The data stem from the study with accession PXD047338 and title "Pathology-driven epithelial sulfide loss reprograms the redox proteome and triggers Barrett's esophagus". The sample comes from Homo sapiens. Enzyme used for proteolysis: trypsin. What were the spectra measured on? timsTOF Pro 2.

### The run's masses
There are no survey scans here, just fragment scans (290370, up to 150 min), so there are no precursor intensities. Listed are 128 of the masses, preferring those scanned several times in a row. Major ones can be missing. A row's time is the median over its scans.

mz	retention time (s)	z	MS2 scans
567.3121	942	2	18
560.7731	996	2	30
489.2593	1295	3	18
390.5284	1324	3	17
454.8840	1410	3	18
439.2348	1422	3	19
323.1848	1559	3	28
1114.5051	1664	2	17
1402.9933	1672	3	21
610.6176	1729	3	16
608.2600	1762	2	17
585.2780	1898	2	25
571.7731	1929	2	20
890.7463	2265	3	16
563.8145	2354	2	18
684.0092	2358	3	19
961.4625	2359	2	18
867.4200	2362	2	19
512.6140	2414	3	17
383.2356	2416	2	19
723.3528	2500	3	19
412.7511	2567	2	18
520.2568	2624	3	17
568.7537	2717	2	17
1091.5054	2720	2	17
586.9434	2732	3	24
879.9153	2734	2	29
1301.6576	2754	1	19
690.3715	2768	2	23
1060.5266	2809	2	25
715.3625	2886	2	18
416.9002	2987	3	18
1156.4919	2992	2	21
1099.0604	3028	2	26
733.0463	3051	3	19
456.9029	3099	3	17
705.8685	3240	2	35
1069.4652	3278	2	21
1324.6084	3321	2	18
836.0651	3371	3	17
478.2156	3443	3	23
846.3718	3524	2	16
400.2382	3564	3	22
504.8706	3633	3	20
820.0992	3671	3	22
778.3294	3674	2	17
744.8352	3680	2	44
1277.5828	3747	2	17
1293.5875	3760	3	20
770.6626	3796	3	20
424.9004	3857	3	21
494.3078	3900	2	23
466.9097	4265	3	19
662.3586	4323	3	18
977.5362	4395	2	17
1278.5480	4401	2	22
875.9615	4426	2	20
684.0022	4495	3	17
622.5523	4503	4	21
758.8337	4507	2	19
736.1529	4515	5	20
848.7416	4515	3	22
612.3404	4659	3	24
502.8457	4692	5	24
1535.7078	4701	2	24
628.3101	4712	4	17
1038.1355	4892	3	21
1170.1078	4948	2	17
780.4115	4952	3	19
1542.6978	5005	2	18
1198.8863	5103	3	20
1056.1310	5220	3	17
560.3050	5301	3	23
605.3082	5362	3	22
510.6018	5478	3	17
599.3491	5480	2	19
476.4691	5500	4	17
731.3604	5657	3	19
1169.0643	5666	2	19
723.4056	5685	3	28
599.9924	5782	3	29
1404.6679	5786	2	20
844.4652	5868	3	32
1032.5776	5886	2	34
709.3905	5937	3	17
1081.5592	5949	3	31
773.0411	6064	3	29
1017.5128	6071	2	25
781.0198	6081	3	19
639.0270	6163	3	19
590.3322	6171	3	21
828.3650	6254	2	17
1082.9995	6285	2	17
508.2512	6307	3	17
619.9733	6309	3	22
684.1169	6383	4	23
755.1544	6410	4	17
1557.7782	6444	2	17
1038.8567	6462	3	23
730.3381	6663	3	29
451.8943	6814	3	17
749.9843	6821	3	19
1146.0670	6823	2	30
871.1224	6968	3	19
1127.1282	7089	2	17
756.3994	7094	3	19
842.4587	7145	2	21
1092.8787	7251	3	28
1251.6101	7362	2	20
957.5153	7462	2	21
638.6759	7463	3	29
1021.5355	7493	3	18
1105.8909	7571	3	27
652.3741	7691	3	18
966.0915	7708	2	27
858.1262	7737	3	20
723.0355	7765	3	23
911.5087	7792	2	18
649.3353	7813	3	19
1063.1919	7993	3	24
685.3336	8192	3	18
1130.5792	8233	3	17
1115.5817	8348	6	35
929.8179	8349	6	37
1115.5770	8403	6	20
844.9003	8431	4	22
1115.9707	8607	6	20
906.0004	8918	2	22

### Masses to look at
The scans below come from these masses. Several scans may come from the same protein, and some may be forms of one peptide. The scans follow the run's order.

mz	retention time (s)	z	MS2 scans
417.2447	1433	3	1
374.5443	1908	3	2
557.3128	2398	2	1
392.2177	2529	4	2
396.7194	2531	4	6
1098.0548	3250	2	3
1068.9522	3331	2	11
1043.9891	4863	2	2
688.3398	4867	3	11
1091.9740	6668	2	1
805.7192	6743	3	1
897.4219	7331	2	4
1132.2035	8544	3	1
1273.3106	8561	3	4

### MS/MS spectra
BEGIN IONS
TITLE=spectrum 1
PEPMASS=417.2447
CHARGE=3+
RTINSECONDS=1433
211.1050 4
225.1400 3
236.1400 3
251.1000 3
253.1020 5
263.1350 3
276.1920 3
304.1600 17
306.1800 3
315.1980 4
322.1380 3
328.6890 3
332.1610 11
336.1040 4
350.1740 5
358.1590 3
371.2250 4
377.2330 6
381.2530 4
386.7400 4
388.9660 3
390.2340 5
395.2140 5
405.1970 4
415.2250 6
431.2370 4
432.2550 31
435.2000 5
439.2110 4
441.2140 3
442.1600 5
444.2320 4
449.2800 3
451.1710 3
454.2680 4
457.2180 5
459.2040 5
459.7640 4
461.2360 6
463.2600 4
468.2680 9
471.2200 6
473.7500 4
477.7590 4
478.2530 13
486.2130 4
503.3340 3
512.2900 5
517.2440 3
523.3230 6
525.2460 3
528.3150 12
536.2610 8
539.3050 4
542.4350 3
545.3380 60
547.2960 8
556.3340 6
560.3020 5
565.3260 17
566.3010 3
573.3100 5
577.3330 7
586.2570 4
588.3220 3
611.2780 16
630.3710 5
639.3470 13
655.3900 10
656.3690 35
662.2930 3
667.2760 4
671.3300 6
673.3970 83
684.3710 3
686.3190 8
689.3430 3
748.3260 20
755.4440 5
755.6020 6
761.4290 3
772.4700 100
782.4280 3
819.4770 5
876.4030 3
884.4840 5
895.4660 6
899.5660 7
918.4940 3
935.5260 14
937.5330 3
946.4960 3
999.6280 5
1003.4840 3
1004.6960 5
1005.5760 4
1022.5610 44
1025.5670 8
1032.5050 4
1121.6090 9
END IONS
Top candidate: KVSYVQLKER (near certain)
Source protein: Desmoplakin (DSP, P15924)
Peaks accounted for: 772.4700 [y6], 673.3970 [y5], 545.3380 [y4], 1022.5610 [y8], 656.3690 [y5-NH3], 432.2550 [y3], 304.1600 [y2], 935.5260 [y7], 528.3150 [y4-NH3], 655.3900 [y5-H2O], 468.2680 [y7 2+], 577.3330 [b5], 461.2360 [b4-NH3], 415.2250 [y3-NH3], 560.3020 [b5-NH3], 755.4440 [y6-NH3], 371.2250 [int. LKE], 315.1980 [b3], 386.7400 [y6 2+], 328.6890 [y5-NH3 2+], 918.4940 [y7-NH3], 251.1000 [int. SY]

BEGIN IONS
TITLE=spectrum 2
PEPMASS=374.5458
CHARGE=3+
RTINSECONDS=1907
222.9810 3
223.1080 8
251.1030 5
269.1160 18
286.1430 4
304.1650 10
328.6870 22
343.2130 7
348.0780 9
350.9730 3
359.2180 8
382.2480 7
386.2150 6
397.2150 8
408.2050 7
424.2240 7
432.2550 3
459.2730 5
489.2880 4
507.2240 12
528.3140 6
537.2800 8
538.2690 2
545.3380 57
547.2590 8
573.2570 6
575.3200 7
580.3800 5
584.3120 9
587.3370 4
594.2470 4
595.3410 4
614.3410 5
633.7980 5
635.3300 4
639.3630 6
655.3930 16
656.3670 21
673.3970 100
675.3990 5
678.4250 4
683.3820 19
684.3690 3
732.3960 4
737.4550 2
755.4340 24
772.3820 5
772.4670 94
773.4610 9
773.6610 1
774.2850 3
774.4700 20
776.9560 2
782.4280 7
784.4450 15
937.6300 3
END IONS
Against scan 1, the neutral mass is about 128.10 Da lighter. The peaks in common include scan 1's y3, y4, y5 and y6.
Top candidate: VSYVQLKER (near certain)
Source protein: Desmoplakin (DSP, P15924)
Peaks accounted for: 673.3970 [y5], 772.4670 [y6], 545.3380 [y4], 755.4340 [y6-NH3], 328.6870 [y5-NH3 2+], 656.3670 [y5-NH3], 655.3930 [y5-H2O], 223.1080 [int. SY-CO], 528.3140 [y4-NH3], 251.1030 [int. SY], 432.2550 [y3]

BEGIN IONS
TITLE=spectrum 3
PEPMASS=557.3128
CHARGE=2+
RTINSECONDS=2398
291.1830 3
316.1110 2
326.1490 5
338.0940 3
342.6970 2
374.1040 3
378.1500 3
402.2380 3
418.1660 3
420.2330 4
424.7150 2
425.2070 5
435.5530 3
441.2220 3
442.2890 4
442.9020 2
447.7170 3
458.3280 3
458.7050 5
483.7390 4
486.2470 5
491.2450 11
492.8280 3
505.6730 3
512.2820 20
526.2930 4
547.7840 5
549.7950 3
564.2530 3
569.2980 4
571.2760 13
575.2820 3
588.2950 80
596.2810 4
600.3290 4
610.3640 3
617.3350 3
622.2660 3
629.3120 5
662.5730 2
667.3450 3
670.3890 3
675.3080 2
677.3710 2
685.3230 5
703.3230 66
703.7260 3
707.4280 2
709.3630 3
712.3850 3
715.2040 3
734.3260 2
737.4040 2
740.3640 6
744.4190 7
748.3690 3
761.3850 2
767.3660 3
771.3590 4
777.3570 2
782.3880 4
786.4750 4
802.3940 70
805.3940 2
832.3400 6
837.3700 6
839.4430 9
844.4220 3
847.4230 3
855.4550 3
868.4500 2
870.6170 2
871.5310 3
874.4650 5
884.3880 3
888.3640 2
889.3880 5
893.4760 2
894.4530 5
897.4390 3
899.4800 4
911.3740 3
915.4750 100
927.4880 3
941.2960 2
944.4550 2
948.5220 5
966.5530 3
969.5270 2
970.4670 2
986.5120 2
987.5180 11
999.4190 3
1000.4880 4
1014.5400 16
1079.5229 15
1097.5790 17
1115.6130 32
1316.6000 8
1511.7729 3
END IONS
Top candidate: VVIVDPETNK (near certain)
Source protein: Desmoplakin (DSP, P15924)
Peaks accounted for: 915.4750 [y8], 588.2950 [y5], 802.3940 [y7], 703.3230 [y6], 1014.5400 [y9], 571.2760 [y5-NH3], 491.2450 [y4], 685.3230 [y6-H2O]

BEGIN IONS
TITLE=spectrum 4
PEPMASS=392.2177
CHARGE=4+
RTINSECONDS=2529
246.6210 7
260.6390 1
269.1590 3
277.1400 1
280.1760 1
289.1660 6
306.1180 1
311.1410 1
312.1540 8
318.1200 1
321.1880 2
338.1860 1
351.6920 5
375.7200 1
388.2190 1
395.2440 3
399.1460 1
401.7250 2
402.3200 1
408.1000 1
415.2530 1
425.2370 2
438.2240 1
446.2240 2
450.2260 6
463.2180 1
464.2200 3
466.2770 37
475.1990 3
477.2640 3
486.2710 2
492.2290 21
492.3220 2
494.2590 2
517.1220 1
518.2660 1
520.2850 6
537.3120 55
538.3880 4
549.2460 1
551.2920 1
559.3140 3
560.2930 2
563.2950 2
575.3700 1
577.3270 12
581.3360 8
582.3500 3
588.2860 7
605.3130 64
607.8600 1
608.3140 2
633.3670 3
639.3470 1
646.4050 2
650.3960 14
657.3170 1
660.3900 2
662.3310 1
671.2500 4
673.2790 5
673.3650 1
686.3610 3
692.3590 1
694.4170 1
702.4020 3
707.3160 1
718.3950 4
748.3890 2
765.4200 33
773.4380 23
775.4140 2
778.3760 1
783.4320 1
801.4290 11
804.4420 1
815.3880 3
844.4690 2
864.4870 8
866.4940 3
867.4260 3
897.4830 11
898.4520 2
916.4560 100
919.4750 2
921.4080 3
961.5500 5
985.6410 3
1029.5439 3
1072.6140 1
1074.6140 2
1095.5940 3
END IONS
Top candidate: (pyro)-ESHRLPVDIAYKR (likely)
Source protein: Desmoplakin (DSP, P15924), if the peptide is right
Peaks accounted for: 916.4560 [b8], 605.3130 [b5], 537.3120 [y4], 466.2770 [y3], 765.4200 [y6], 773.4380 [a7], 492.2290 [b4], 650.3960 [y5], 801.4290 [b7], 312.1540 [int. PVD], 864.4870 [y7], 588.2860 [b5-NH3], 246.6210 [b4 2+], 450.2260 [b8-NH3 2+], 520.2850 [y4-NH3], 351.6920 [b6 2+], 961.5500 [y8], 1029.5439 [b9], 269.1590 [y4 2+], 475.1990 [b4-NH3], 633.3670 [y5-NH3], 1074.6140 [y9], 425.2370 [int. LPVD], 321.1880 [y8 3+], 748.3890 [y6-NH3], 898.4520 [b8-H2O], 463.2180 [int. DIAY], 318.1200 [b3-H2O], 783.4320 [b7-H2O]

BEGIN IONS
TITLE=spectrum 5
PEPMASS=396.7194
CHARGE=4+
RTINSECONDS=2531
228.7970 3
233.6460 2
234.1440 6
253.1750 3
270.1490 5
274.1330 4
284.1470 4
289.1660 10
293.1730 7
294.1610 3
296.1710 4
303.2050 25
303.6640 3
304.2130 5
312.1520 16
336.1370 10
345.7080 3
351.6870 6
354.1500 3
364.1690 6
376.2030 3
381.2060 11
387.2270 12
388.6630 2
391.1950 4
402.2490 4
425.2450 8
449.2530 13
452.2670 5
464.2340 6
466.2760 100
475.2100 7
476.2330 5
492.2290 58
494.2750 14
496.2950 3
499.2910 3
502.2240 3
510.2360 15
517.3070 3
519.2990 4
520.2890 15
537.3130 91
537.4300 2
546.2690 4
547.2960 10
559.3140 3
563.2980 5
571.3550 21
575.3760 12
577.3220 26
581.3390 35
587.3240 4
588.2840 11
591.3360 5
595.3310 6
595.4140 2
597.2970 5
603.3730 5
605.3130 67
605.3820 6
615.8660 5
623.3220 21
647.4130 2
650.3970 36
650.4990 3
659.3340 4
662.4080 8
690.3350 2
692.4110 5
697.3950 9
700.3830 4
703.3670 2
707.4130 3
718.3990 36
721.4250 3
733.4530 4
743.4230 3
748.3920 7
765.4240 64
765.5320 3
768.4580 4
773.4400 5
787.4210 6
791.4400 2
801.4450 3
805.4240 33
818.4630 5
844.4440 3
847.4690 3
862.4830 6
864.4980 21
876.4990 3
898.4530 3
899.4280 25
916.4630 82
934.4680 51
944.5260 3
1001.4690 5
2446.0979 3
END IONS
Top candidate: ESHRLPVDIAYKR (near certain)
Source protein: Desmoplakin (DSP, P15924)
Peaks accounted for: 466.2760 [y3], 537.3130 [y4], 916.4630 [b8-H2O], 605.3130 [b5-H2O], 765.4240 [y6], 492.2290 [b4-H2O], 934.4680 [b8], 650.3970 [y5], 623.3220 [b5], 864.4980 [y7], 312.1520 [int. PVD], 520.2890 [y4-NH3], 510.2360 [b4], 449.2530 [y3-NH3], 748.3920 [y6-NH3], 595.3310 [a5], 351.6870 [b6-H2O 2+], 615.8660 [y10 2+], 659.3340 [int. PVDIAY], 519.2990 [y4-H2O], 944.5260 [y8-NH3], 847.4690 [y7-NH3], 801.4450 [b7-H2O], 233.6460 [y3 2+]

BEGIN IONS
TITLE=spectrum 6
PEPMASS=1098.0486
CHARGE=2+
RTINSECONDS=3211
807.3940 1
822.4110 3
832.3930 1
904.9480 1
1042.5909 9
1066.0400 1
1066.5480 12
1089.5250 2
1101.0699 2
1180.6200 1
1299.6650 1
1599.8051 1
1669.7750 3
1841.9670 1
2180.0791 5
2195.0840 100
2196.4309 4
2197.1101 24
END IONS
Top candidate: VVIVDPETNKEM(ox)SVQEAYK (toss-up)
Source protein: Desmoplakin (DSP, P15924), if the peptide is right
Peaks accounted for: 2195.0840 [precursor], 1669.7750 [y14], 1089.5250 [precursor-NH3 2+], 807.3940 [y7-NH3]

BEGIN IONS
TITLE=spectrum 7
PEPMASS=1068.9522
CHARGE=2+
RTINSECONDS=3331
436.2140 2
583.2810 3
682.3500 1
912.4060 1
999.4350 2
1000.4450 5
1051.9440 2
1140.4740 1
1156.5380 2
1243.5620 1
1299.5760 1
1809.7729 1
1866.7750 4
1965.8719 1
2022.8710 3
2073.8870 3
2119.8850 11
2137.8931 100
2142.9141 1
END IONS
Top candidate: N(deam)GVGTSSSM(ox)GSGVSDDVFSSSR (long shot)
Source protein: Desmoplakin (DSP, P15924), if the peptide is right
Peaks accounted for: 583.2810 [y5], 999.4350 [y9], 436.2140 [y4], 1299.5760 [y13], 682.3500 [y6], 912.4060 [y8]

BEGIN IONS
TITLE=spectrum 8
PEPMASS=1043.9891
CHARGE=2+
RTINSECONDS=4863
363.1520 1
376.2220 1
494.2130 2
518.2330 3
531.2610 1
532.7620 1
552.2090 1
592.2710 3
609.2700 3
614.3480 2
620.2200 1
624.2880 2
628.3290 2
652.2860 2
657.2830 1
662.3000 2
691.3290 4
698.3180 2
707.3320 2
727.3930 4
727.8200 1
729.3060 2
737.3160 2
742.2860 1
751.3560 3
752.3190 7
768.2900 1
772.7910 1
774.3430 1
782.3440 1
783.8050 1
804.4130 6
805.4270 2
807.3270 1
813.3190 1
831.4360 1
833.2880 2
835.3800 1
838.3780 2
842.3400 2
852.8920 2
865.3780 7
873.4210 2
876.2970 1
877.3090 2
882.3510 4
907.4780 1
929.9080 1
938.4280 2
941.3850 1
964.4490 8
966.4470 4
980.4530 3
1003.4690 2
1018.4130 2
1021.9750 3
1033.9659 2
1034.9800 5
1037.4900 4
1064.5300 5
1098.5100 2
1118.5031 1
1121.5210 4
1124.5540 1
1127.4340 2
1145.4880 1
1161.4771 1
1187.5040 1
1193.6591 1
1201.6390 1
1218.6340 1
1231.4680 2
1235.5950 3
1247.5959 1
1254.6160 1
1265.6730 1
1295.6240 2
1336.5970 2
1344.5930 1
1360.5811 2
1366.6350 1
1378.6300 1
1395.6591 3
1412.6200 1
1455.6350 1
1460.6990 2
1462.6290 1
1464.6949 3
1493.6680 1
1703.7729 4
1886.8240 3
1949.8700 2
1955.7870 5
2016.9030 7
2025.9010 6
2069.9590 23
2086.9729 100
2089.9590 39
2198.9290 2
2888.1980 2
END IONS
Top candidate: LSLQDAVSQGVIDQDM(ox)ATR with an aluminium ion in place of three protons (+23.958 Da); the site is not settled (long shot)
Source protein: Desmoplakin (DSP, P15924), if the peptide is right
Peaks accounted for: 1034.9800 [precursor-H2O 2+], 966.4470 [b9], 1121.5210 [y10], 751.3560 [b7], 609.2700 [y5], 1886.8240 [y17], 624.2880 [a6], 838.3780 [b8], 737.3160 [y6], 1336.5970 [y12], 652.2860 [b6], 1460.6990 [b14-H2O], 532.7620 [y9 2+]

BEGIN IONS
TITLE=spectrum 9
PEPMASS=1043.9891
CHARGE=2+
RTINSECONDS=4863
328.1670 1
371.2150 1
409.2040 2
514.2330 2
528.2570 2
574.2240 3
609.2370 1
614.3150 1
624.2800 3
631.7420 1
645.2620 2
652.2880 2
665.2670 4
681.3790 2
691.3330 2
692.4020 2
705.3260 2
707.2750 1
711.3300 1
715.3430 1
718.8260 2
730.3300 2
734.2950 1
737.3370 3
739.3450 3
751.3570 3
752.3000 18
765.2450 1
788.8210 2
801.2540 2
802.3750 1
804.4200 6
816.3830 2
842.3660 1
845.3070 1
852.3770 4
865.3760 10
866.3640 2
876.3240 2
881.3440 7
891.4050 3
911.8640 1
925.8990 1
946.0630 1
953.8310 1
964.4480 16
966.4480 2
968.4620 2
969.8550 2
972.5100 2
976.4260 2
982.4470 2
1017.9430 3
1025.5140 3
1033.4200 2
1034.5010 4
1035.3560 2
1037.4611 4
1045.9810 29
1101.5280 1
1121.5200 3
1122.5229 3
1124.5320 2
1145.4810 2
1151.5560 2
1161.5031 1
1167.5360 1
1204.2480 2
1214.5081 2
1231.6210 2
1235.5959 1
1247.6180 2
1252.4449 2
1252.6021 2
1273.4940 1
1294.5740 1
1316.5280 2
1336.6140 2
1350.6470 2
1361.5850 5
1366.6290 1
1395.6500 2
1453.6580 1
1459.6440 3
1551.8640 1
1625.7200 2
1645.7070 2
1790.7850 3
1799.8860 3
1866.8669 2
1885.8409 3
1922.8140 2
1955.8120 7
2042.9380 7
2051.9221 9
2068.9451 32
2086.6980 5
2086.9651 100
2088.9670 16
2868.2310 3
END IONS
Top candidate: LSLQDAVSQGVIDQDM(ox)ATR with an aluminium ion in place of three protons (+23.958 Da); the site is not settled (toss-up)
Source protein: Desmoplakin (DSP, P15924), if the peptide is right
Peaks accounted for: 2086.9651 [precursor], 1122.5229 [y10 iso1], 751.3570 [b7], 1121.5200 [y10], 1645.7070 [y15], 1350.6470 [b13], 652.2880 [b6], 966.4480 [b9], 1336.6140 [y12]

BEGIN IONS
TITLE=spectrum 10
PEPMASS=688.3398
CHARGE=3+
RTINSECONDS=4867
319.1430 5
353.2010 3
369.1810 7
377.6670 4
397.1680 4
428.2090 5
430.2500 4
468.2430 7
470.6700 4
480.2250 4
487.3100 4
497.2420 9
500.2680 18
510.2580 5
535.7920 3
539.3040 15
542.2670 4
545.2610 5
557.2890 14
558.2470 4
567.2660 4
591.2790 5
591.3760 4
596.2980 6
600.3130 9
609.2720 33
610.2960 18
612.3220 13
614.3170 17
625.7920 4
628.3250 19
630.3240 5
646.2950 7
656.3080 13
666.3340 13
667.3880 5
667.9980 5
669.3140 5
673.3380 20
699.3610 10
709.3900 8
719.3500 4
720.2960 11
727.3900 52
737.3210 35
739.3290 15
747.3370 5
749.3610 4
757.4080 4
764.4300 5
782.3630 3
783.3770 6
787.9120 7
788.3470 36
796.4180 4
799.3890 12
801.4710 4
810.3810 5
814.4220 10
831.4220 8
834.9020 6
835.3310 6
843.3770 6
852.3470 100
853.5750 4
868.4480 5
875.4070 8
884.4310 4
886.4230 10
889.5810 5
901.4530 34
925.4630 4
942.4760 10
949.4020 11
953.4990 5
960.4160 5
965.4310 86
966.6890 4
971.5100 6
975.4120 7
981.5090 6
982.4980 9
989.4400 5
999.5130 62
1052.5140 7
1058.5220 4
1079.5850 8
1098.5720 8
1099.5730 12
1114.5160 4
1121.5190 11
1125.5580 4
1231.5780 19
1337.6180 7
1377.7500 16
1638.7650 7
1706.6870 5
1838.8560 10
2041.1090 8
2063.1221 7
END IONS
Top candidate: LSLQDAVSQGVIDQDM(ox)ATR (near certain)
Source protein: Desmoplakin (DSP, P15924)
Peaks accounted for: 852.3470 [y7], 965.4310 [y8], 999.5130 [b10], 727.3900 [b7], 788.3470 [y7-CH4SO], 737.3210 [y6], 609.2720 [y5], 1231.5780 [y11-H2O], 628.3250 [b6], 557.2890 [b5], 1121.5190 [y10], 720.2960 [y6-NH3], 942.4760 [b9], 814.4220 [b8], 1098.5720 [b11], 709.3900 [b7-H2O], 875.4070 [y16 2+], 971.5100 [a10], 835.3310 [y7-NH3], 981.5090 [b10-H2O], 428.2090 [int. LQDA], 545.2610 [y5-CH4SO], 796.4180 [b8-H2O], 925.4630 [b9-NH3]

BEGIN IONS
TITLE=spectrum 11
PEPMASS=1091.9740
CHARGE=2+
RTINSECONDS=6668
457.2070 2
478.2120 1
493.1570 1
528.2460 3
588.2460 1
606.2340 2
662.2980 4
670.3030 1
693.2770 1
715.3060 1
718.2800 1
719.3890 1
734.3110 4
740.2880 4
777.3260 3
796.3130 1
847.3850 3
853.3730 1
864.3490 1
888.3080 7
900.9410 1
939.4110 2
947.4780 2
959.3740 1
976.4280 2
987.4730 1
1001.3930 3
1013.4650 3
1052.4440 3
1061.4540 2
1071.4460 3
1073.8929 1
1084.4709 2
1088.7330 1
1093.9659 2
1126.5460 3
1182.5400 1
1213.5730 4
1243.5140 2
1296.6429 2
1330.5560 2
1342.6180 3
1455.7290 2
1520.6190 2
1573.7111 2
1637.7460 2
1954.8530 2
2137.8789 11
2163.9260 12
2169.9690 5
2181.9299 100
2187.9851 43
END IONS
Top candidate: GYFNEELSEILSDPSDDTK with an aluminium ion in place of three protons (+23.958 Da) (unlocalised) (toss-up)
Source protein: Desmoplakin (DSP, P15924), if the peptide is right
Peaks accounted for: 888.3080 [y8], 662.2980 [y6], 740.2880 [b6], 1001.3930 [y9], 1330.5560 [y12], 1243.5140 [y11], 853.3730 [b7], 1182.5400 [b10], 478.2120 [y4]

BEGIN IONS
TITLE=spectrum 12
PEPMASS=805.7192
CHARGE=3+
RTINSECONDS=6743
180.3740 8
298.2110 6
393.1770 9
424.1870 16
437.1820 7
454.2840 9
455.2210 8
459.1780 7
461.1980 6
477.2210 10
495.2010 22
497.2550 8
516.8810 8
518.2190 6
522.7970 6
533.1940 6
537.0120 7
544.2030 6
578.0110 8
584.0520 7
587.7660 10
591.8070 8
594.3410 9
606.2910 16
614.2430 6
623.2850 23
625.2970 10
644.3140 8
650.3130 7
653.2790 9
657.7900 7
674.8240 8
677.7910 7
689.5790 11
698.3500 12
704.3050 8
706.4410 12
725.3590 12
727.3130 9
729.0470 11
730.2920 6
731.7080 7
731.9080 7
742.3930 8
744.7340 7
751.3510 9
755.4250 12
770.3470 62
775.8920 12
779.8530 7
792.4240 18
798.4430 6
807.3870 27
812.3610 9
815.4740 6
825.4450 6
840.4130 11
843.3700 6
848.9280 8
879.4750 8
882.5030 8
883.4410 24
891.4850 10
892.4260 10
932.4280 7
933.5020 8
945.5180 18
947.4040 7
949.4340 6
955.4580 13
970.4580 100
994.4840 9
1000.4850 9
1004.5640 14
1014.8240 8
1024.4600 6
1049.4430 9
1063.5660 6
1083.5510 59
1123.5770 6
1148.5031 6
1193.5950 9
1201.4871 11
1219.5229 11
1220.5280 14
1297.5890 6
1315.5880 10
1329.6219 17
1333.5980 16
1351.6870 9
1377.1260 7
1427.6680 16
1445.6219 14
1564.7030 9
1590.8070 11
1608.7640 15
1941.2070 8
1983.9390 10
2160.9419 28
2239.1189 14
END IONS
Top candidate: AVTGYNDPETGNIISLFQAM(diox)NK (long shot)
Source protein: Desmoplakin (DSP, P15924), if the peptide is right
Peaks accounted for: 970.4580 [y8], 770.3470 [y6], 1083.5510 [y9], 883.4410 [y7], 623.2850 [y5], 424.1870 [y3], 606.2910 [b6], 1427.6680 [b14-H2O], 1220.5280 [b12 iso1], 1219.5229 [b12], 1315.5880 [b13-NH3], 477.2210 [y8-NH3 2+], 947.4040 [b9]

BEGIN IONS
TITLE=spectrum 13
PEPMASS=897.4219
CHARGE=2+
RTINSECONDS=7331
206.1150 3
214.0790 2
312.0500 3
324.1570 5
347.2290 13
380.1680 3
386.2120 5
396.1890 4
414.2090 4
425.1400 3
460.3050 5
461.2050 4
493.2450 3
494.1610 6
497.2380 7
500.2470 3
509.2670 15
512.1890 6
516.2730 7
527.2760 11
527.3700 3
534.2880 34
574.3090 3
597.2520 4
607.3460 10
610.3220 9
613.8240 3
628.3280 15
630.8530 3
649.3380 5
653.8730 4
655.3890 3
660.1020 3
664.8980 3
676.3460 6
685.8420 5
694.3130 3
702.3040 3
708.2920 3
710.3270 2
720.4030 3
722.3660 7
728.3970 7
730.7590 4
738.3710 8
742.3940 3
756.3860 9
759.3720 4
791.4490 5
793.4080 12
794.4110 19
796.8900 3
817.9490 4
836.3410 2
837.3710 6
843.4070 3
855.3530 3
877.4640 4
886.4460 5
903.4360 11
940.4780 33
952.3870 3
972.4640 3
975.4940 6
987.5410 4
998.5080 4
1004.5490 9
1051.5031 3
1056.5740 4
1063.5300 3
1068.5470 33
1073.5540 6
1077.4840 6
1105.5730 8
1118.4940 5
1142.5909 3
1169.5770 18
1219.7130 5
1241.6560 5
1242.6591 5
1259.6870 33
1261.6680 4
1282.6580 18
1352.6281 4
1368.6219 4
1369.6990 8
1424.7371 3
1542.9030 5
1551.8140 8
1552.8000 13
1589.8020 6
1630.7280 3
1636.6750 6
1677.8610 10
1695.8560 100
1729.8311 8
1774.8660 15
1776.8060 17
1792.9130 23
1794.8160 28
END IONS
Top candidate: SGS(ph)LSLTQFADM(ox)ISLK (likely); else S(ph)GSLSLTQFADM(ox)ISLK (long shot)
Source protein: Desmoplakin (DSP, P15924)
Fragments explained for the first candidate: 1068.5470 [y9], 940.4780 [y8], 1282.6580 [y11], 1169.5770 [y10], 628.3280 [b7-H3PO4], 347.2290 [y3], 793.4080 [y7], 903.4360 [b9-H3PO4], 527.2760 [b6-H3PO4], 607.3460 [y5], 756.3860 [b8-H3PO4], 1369.6990 [y12], 1551.8140 [y14-H3PO4], 722.3660 [y6], 676.3460 [y12-H2O 2+], 494.1610 [b5-H2O], 460.3050 [y4], 1051.5031 [y9-NH3], 708.2920 [b7-H2O], 425.1400 [b4], 1630.7280 [b15-NH3], 214.0790 [b3-H3PO4], 836.3410 [b8-H2O]

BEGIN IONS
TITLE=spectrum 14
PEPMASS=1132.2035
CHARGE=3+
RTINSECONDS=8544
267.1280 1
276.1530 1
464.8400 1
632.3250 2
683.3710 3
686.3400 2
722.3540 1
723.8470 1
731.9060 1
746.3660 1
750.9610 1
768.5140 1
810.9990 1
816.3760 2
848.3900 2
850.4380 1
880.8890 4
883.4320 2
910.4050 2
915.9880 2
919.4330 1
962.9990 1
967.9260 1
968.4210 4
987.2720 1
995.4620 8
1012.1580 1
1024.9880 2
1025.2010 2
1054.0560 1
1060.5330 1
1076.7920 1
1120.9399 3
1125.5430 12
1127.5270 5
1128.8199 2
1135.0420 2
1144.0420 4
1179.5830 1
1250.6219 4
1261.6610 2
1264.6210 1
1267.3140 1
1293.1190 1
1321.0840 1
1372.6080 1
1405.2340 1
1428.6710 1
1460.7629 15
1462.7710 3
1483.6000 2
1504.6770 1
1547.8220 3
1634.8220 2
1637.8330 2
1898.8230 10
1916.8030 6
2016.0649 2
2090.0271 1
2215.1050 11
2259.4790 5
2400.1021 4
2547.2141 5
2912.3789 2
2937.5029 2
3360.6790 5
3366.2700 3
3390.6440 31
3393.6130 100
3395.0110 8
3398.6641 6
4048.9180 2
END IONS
Top candidate: NLTIRSS(ph)SFSDTLEESSPIAAIFDTENLEK (long shot); else NLTIRS(ph)SSFSDTLEESSPIAAIFDTENLEK (long shot); else NLTIRSSS(ph)FSDTLEESSPIAAIFDTENLEK (long shot); else NLTIRSSSFS(ph)DTLEESSPIAAIFDTENLEK (long shot)
Source protein: Desmoplakin (DSP, P15924), if the peptide is right
Fragments explained for the first candidate: 1460.7629 [y13], 995.4620 [y8], 1916.8030 [b17-H2O], 2547.2141 [b23], 1250.6219 [y11], 2400.1021 [b22], 1144.0420 [b21 2+], 880.8890 [b15 2+], 1547.8220 [y14], 1634.8220 [y15], 848.3900 [y7], 1135.0420 [b21-H2O 2+], 632.3250 [y5], 816.3760 [b14 2+], 276.1530 [y2], 2090.0271 [y19-NH3], 1179.5830 [y10], 967.9260 [b17 2+]

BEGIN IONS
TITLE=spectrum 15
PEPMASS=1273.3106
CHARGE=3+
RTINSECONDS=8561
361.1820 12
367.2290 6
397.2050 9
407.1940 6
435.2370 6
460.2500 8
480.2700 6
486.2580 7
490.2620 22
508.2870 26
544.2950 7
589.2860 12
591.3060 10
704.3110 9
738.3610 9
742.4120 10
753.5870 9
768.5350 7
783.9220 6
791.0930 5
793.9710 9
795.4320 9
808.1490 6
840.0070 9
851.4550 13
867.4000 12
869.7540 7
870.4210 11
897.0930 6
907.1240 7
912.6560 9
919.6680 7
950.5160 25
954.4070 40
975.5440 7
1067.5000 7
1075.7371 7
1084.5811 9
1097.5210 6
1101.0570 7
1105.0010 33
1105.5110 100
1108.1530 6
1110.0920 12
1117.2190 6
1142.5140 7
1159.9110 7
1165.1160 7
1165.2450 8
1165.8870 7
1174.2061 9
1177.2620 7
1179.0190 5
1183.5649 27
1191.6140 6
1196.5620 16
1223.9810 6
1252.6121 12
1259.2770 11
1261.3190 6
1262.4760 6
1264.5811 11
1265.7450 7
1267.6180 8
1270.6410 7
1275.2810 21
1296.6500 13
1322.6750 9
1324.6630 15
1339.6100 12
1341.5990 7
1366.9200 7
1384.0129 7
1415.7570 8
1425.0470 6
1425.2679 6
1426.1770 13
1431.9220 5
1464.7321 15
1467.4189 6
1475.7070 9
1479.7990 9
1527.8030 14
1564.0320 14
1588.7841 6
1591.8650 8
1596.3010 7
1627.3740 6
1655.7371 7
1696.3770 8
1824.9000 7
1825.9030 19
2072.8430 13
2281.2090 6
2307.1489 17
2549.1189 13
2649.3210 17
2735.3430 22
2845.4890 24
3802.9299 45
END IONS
Top candidate: QPVTVTELVDSGILRPSTVN(deam)ELESGQISYDEVGER (likely); else QPVTVTELVDSGILRPSTVNELESGQISYDEVGER isolated at M+1 (long shot)
Source protein: Desmoplakin (DSP, P15924)
Fragments explained for the first candidate: 1105.5110 [y20 2+], 954.4070 [y8], 1183.5649 [y21 2+], 950.5160 [b9-NH3], 2649.3210 [y24], 1296.6500 [y23 2+], 851.4550 [b8-NH3], 1426.1770 [y26 2+], 1110.0920 [b21-H2O 2+], 867.4000 [y7], 361.1820 [y3], 589.2860 [y5], 1339.6100 [y12], 1322.6750 [b13-NH3], 704.3110 [y6], 738.3610 [b7-NH3], 1475.7070 [y27 2+], 1591.8650 [b15-NH3], 1267.6180 [precursor-NH3 3+], 1165.2450 [y32 3+], 460.2500 [y4], 1067.5000 [y9]

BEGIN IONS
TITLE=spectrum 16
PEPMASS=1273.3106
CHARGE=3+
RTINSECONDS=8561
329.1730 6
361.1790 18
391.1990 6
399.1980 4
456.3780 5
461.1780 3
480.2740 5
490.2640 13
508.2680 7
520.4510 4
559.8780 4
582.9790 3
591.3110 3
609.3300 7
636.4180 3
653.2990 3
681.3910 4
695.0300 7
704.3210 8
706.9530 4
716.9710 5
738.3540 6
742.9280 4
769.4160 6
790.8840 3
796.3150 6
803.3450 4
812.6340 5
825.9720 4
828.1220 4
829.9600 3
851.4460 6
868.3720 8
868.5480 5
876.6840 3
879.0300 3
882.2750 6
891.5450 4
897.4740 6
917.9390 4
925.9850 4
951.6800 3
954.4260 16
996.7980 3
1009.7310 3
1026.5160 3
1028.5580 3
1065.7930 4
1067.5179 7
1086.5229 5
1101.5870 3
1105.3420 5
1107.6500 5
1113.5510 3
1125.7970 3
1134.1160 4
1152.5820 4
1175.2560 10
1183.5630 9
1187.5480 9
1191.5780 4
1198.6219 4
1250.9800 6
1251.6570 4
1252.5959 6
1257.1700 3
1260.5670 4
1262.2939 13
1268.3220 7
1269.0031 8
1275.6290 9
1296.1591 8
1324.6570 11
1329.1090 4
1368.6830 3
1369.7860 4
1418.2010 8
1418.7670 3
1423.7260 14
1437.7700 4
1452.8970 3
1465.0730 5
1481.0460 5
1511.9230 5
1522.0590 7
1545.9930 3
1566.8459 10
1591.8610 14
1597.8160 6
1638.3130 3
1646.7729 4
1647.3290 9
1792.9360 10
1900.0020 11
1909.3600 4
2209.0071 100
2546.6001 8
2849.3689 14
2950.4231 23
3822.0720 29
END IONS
Top candidate: QPVTVTELVDSGILRPSTVN(deam)ELESGQISYDEVGER (long shot); else QPVTVTELVDSGILRPSTVNELESGQISYDEVGER isolated at M+1 (long shot)
Source protein: Desmoplakin (DSP, P15924), if the peptide is right
Fragments explained for the first candidate: 2950.4231 [y27], 361.1790 [y3], 954.4260 [y8], 1423.7260 [b27-H2O 2+], 1591.8610 [b15-NH3], 1183.5630 [y21 2+], 1647.3290 [y30 2+], 704.3210 [y6], 609.3300 [b6-NH3], 508.2680 [b5-NH3], 1067.5179 [y9], 851.4460 [b8-NH3], 738.3540 [b7-NH3], 1252.5959 [y11], 1152.5820 [b11-NH3], 1368.6830 [y25 2+], 1638.3130 [y30-H2O 2+]

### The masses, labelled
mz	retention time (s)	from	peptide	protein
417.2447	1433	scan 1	KVSYVQLKER	DSP
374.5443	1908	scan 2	VSYVQLKER	DSP
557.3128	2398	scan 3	VVIVDPETNK	DSP
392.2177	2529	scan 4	(pyro)-ESHRLPVDIAYKR (uncertain)	DSP, if the peptide is right
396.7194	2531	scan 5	ESHRLPVDIAYKR	DSP
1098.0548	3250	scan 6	VVIVDPETNKEM(ox)SVQEAYK (uncertain)	DSP, if the peptide is right
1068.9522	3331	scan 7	N(deam)GVGTSSSM(ox)GSGVSDDVFSSSR (only a guess)	DSP, if the peptide is right
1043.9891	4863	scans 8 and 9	LSLQDAVSQGVIDQDM(ox)ATR, carrying an aluminium ion in place of three protons (+23.958 Da) at an undetermined site (only a guess)	DSP, if the peptide is right
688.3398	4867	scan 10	LSLQDAVSQGVIDQDM(ox)ATR	DSP
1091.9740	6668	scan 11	GYFNEELSEILSDPSDDTK + an aluminium ion in place of three protons (+23.958 Da) (site open) (only a guess)	DSP, if the peptide is right
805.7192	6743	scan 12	AVTGYNDPETGNIISLFQAM(diox)NK (only a guess)	DSP, if the peptide is right
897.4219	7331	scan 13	SGS(ph)LSLTQFADM(ox)ISLK (site uncertain)	DSP
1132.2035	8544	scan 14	NLTIRSS(ph)SFSDTLEESSPIAAIFDTENLEK (only a guess)	DSP, if the peptide is right
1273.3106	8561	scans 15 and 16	QPVTVTELVDSGILRPSTVN(deam)ELESGQISYDEVGER (modification uncertain)	DSP

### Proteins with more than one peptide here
- Scans 1, 2, 3, 5, 10, 13 and 15: 7 peptides of Desmoplakin (DSP, P15924). These scans cover residues 2180-2189, 2215-2249, 2382-2394, 2466-2475, 2549-2564 and 2669-2687 of its 2871 residues. Scans 4, 6, 7, 8, 9, 11, 12, 14 and 16 may belong here too.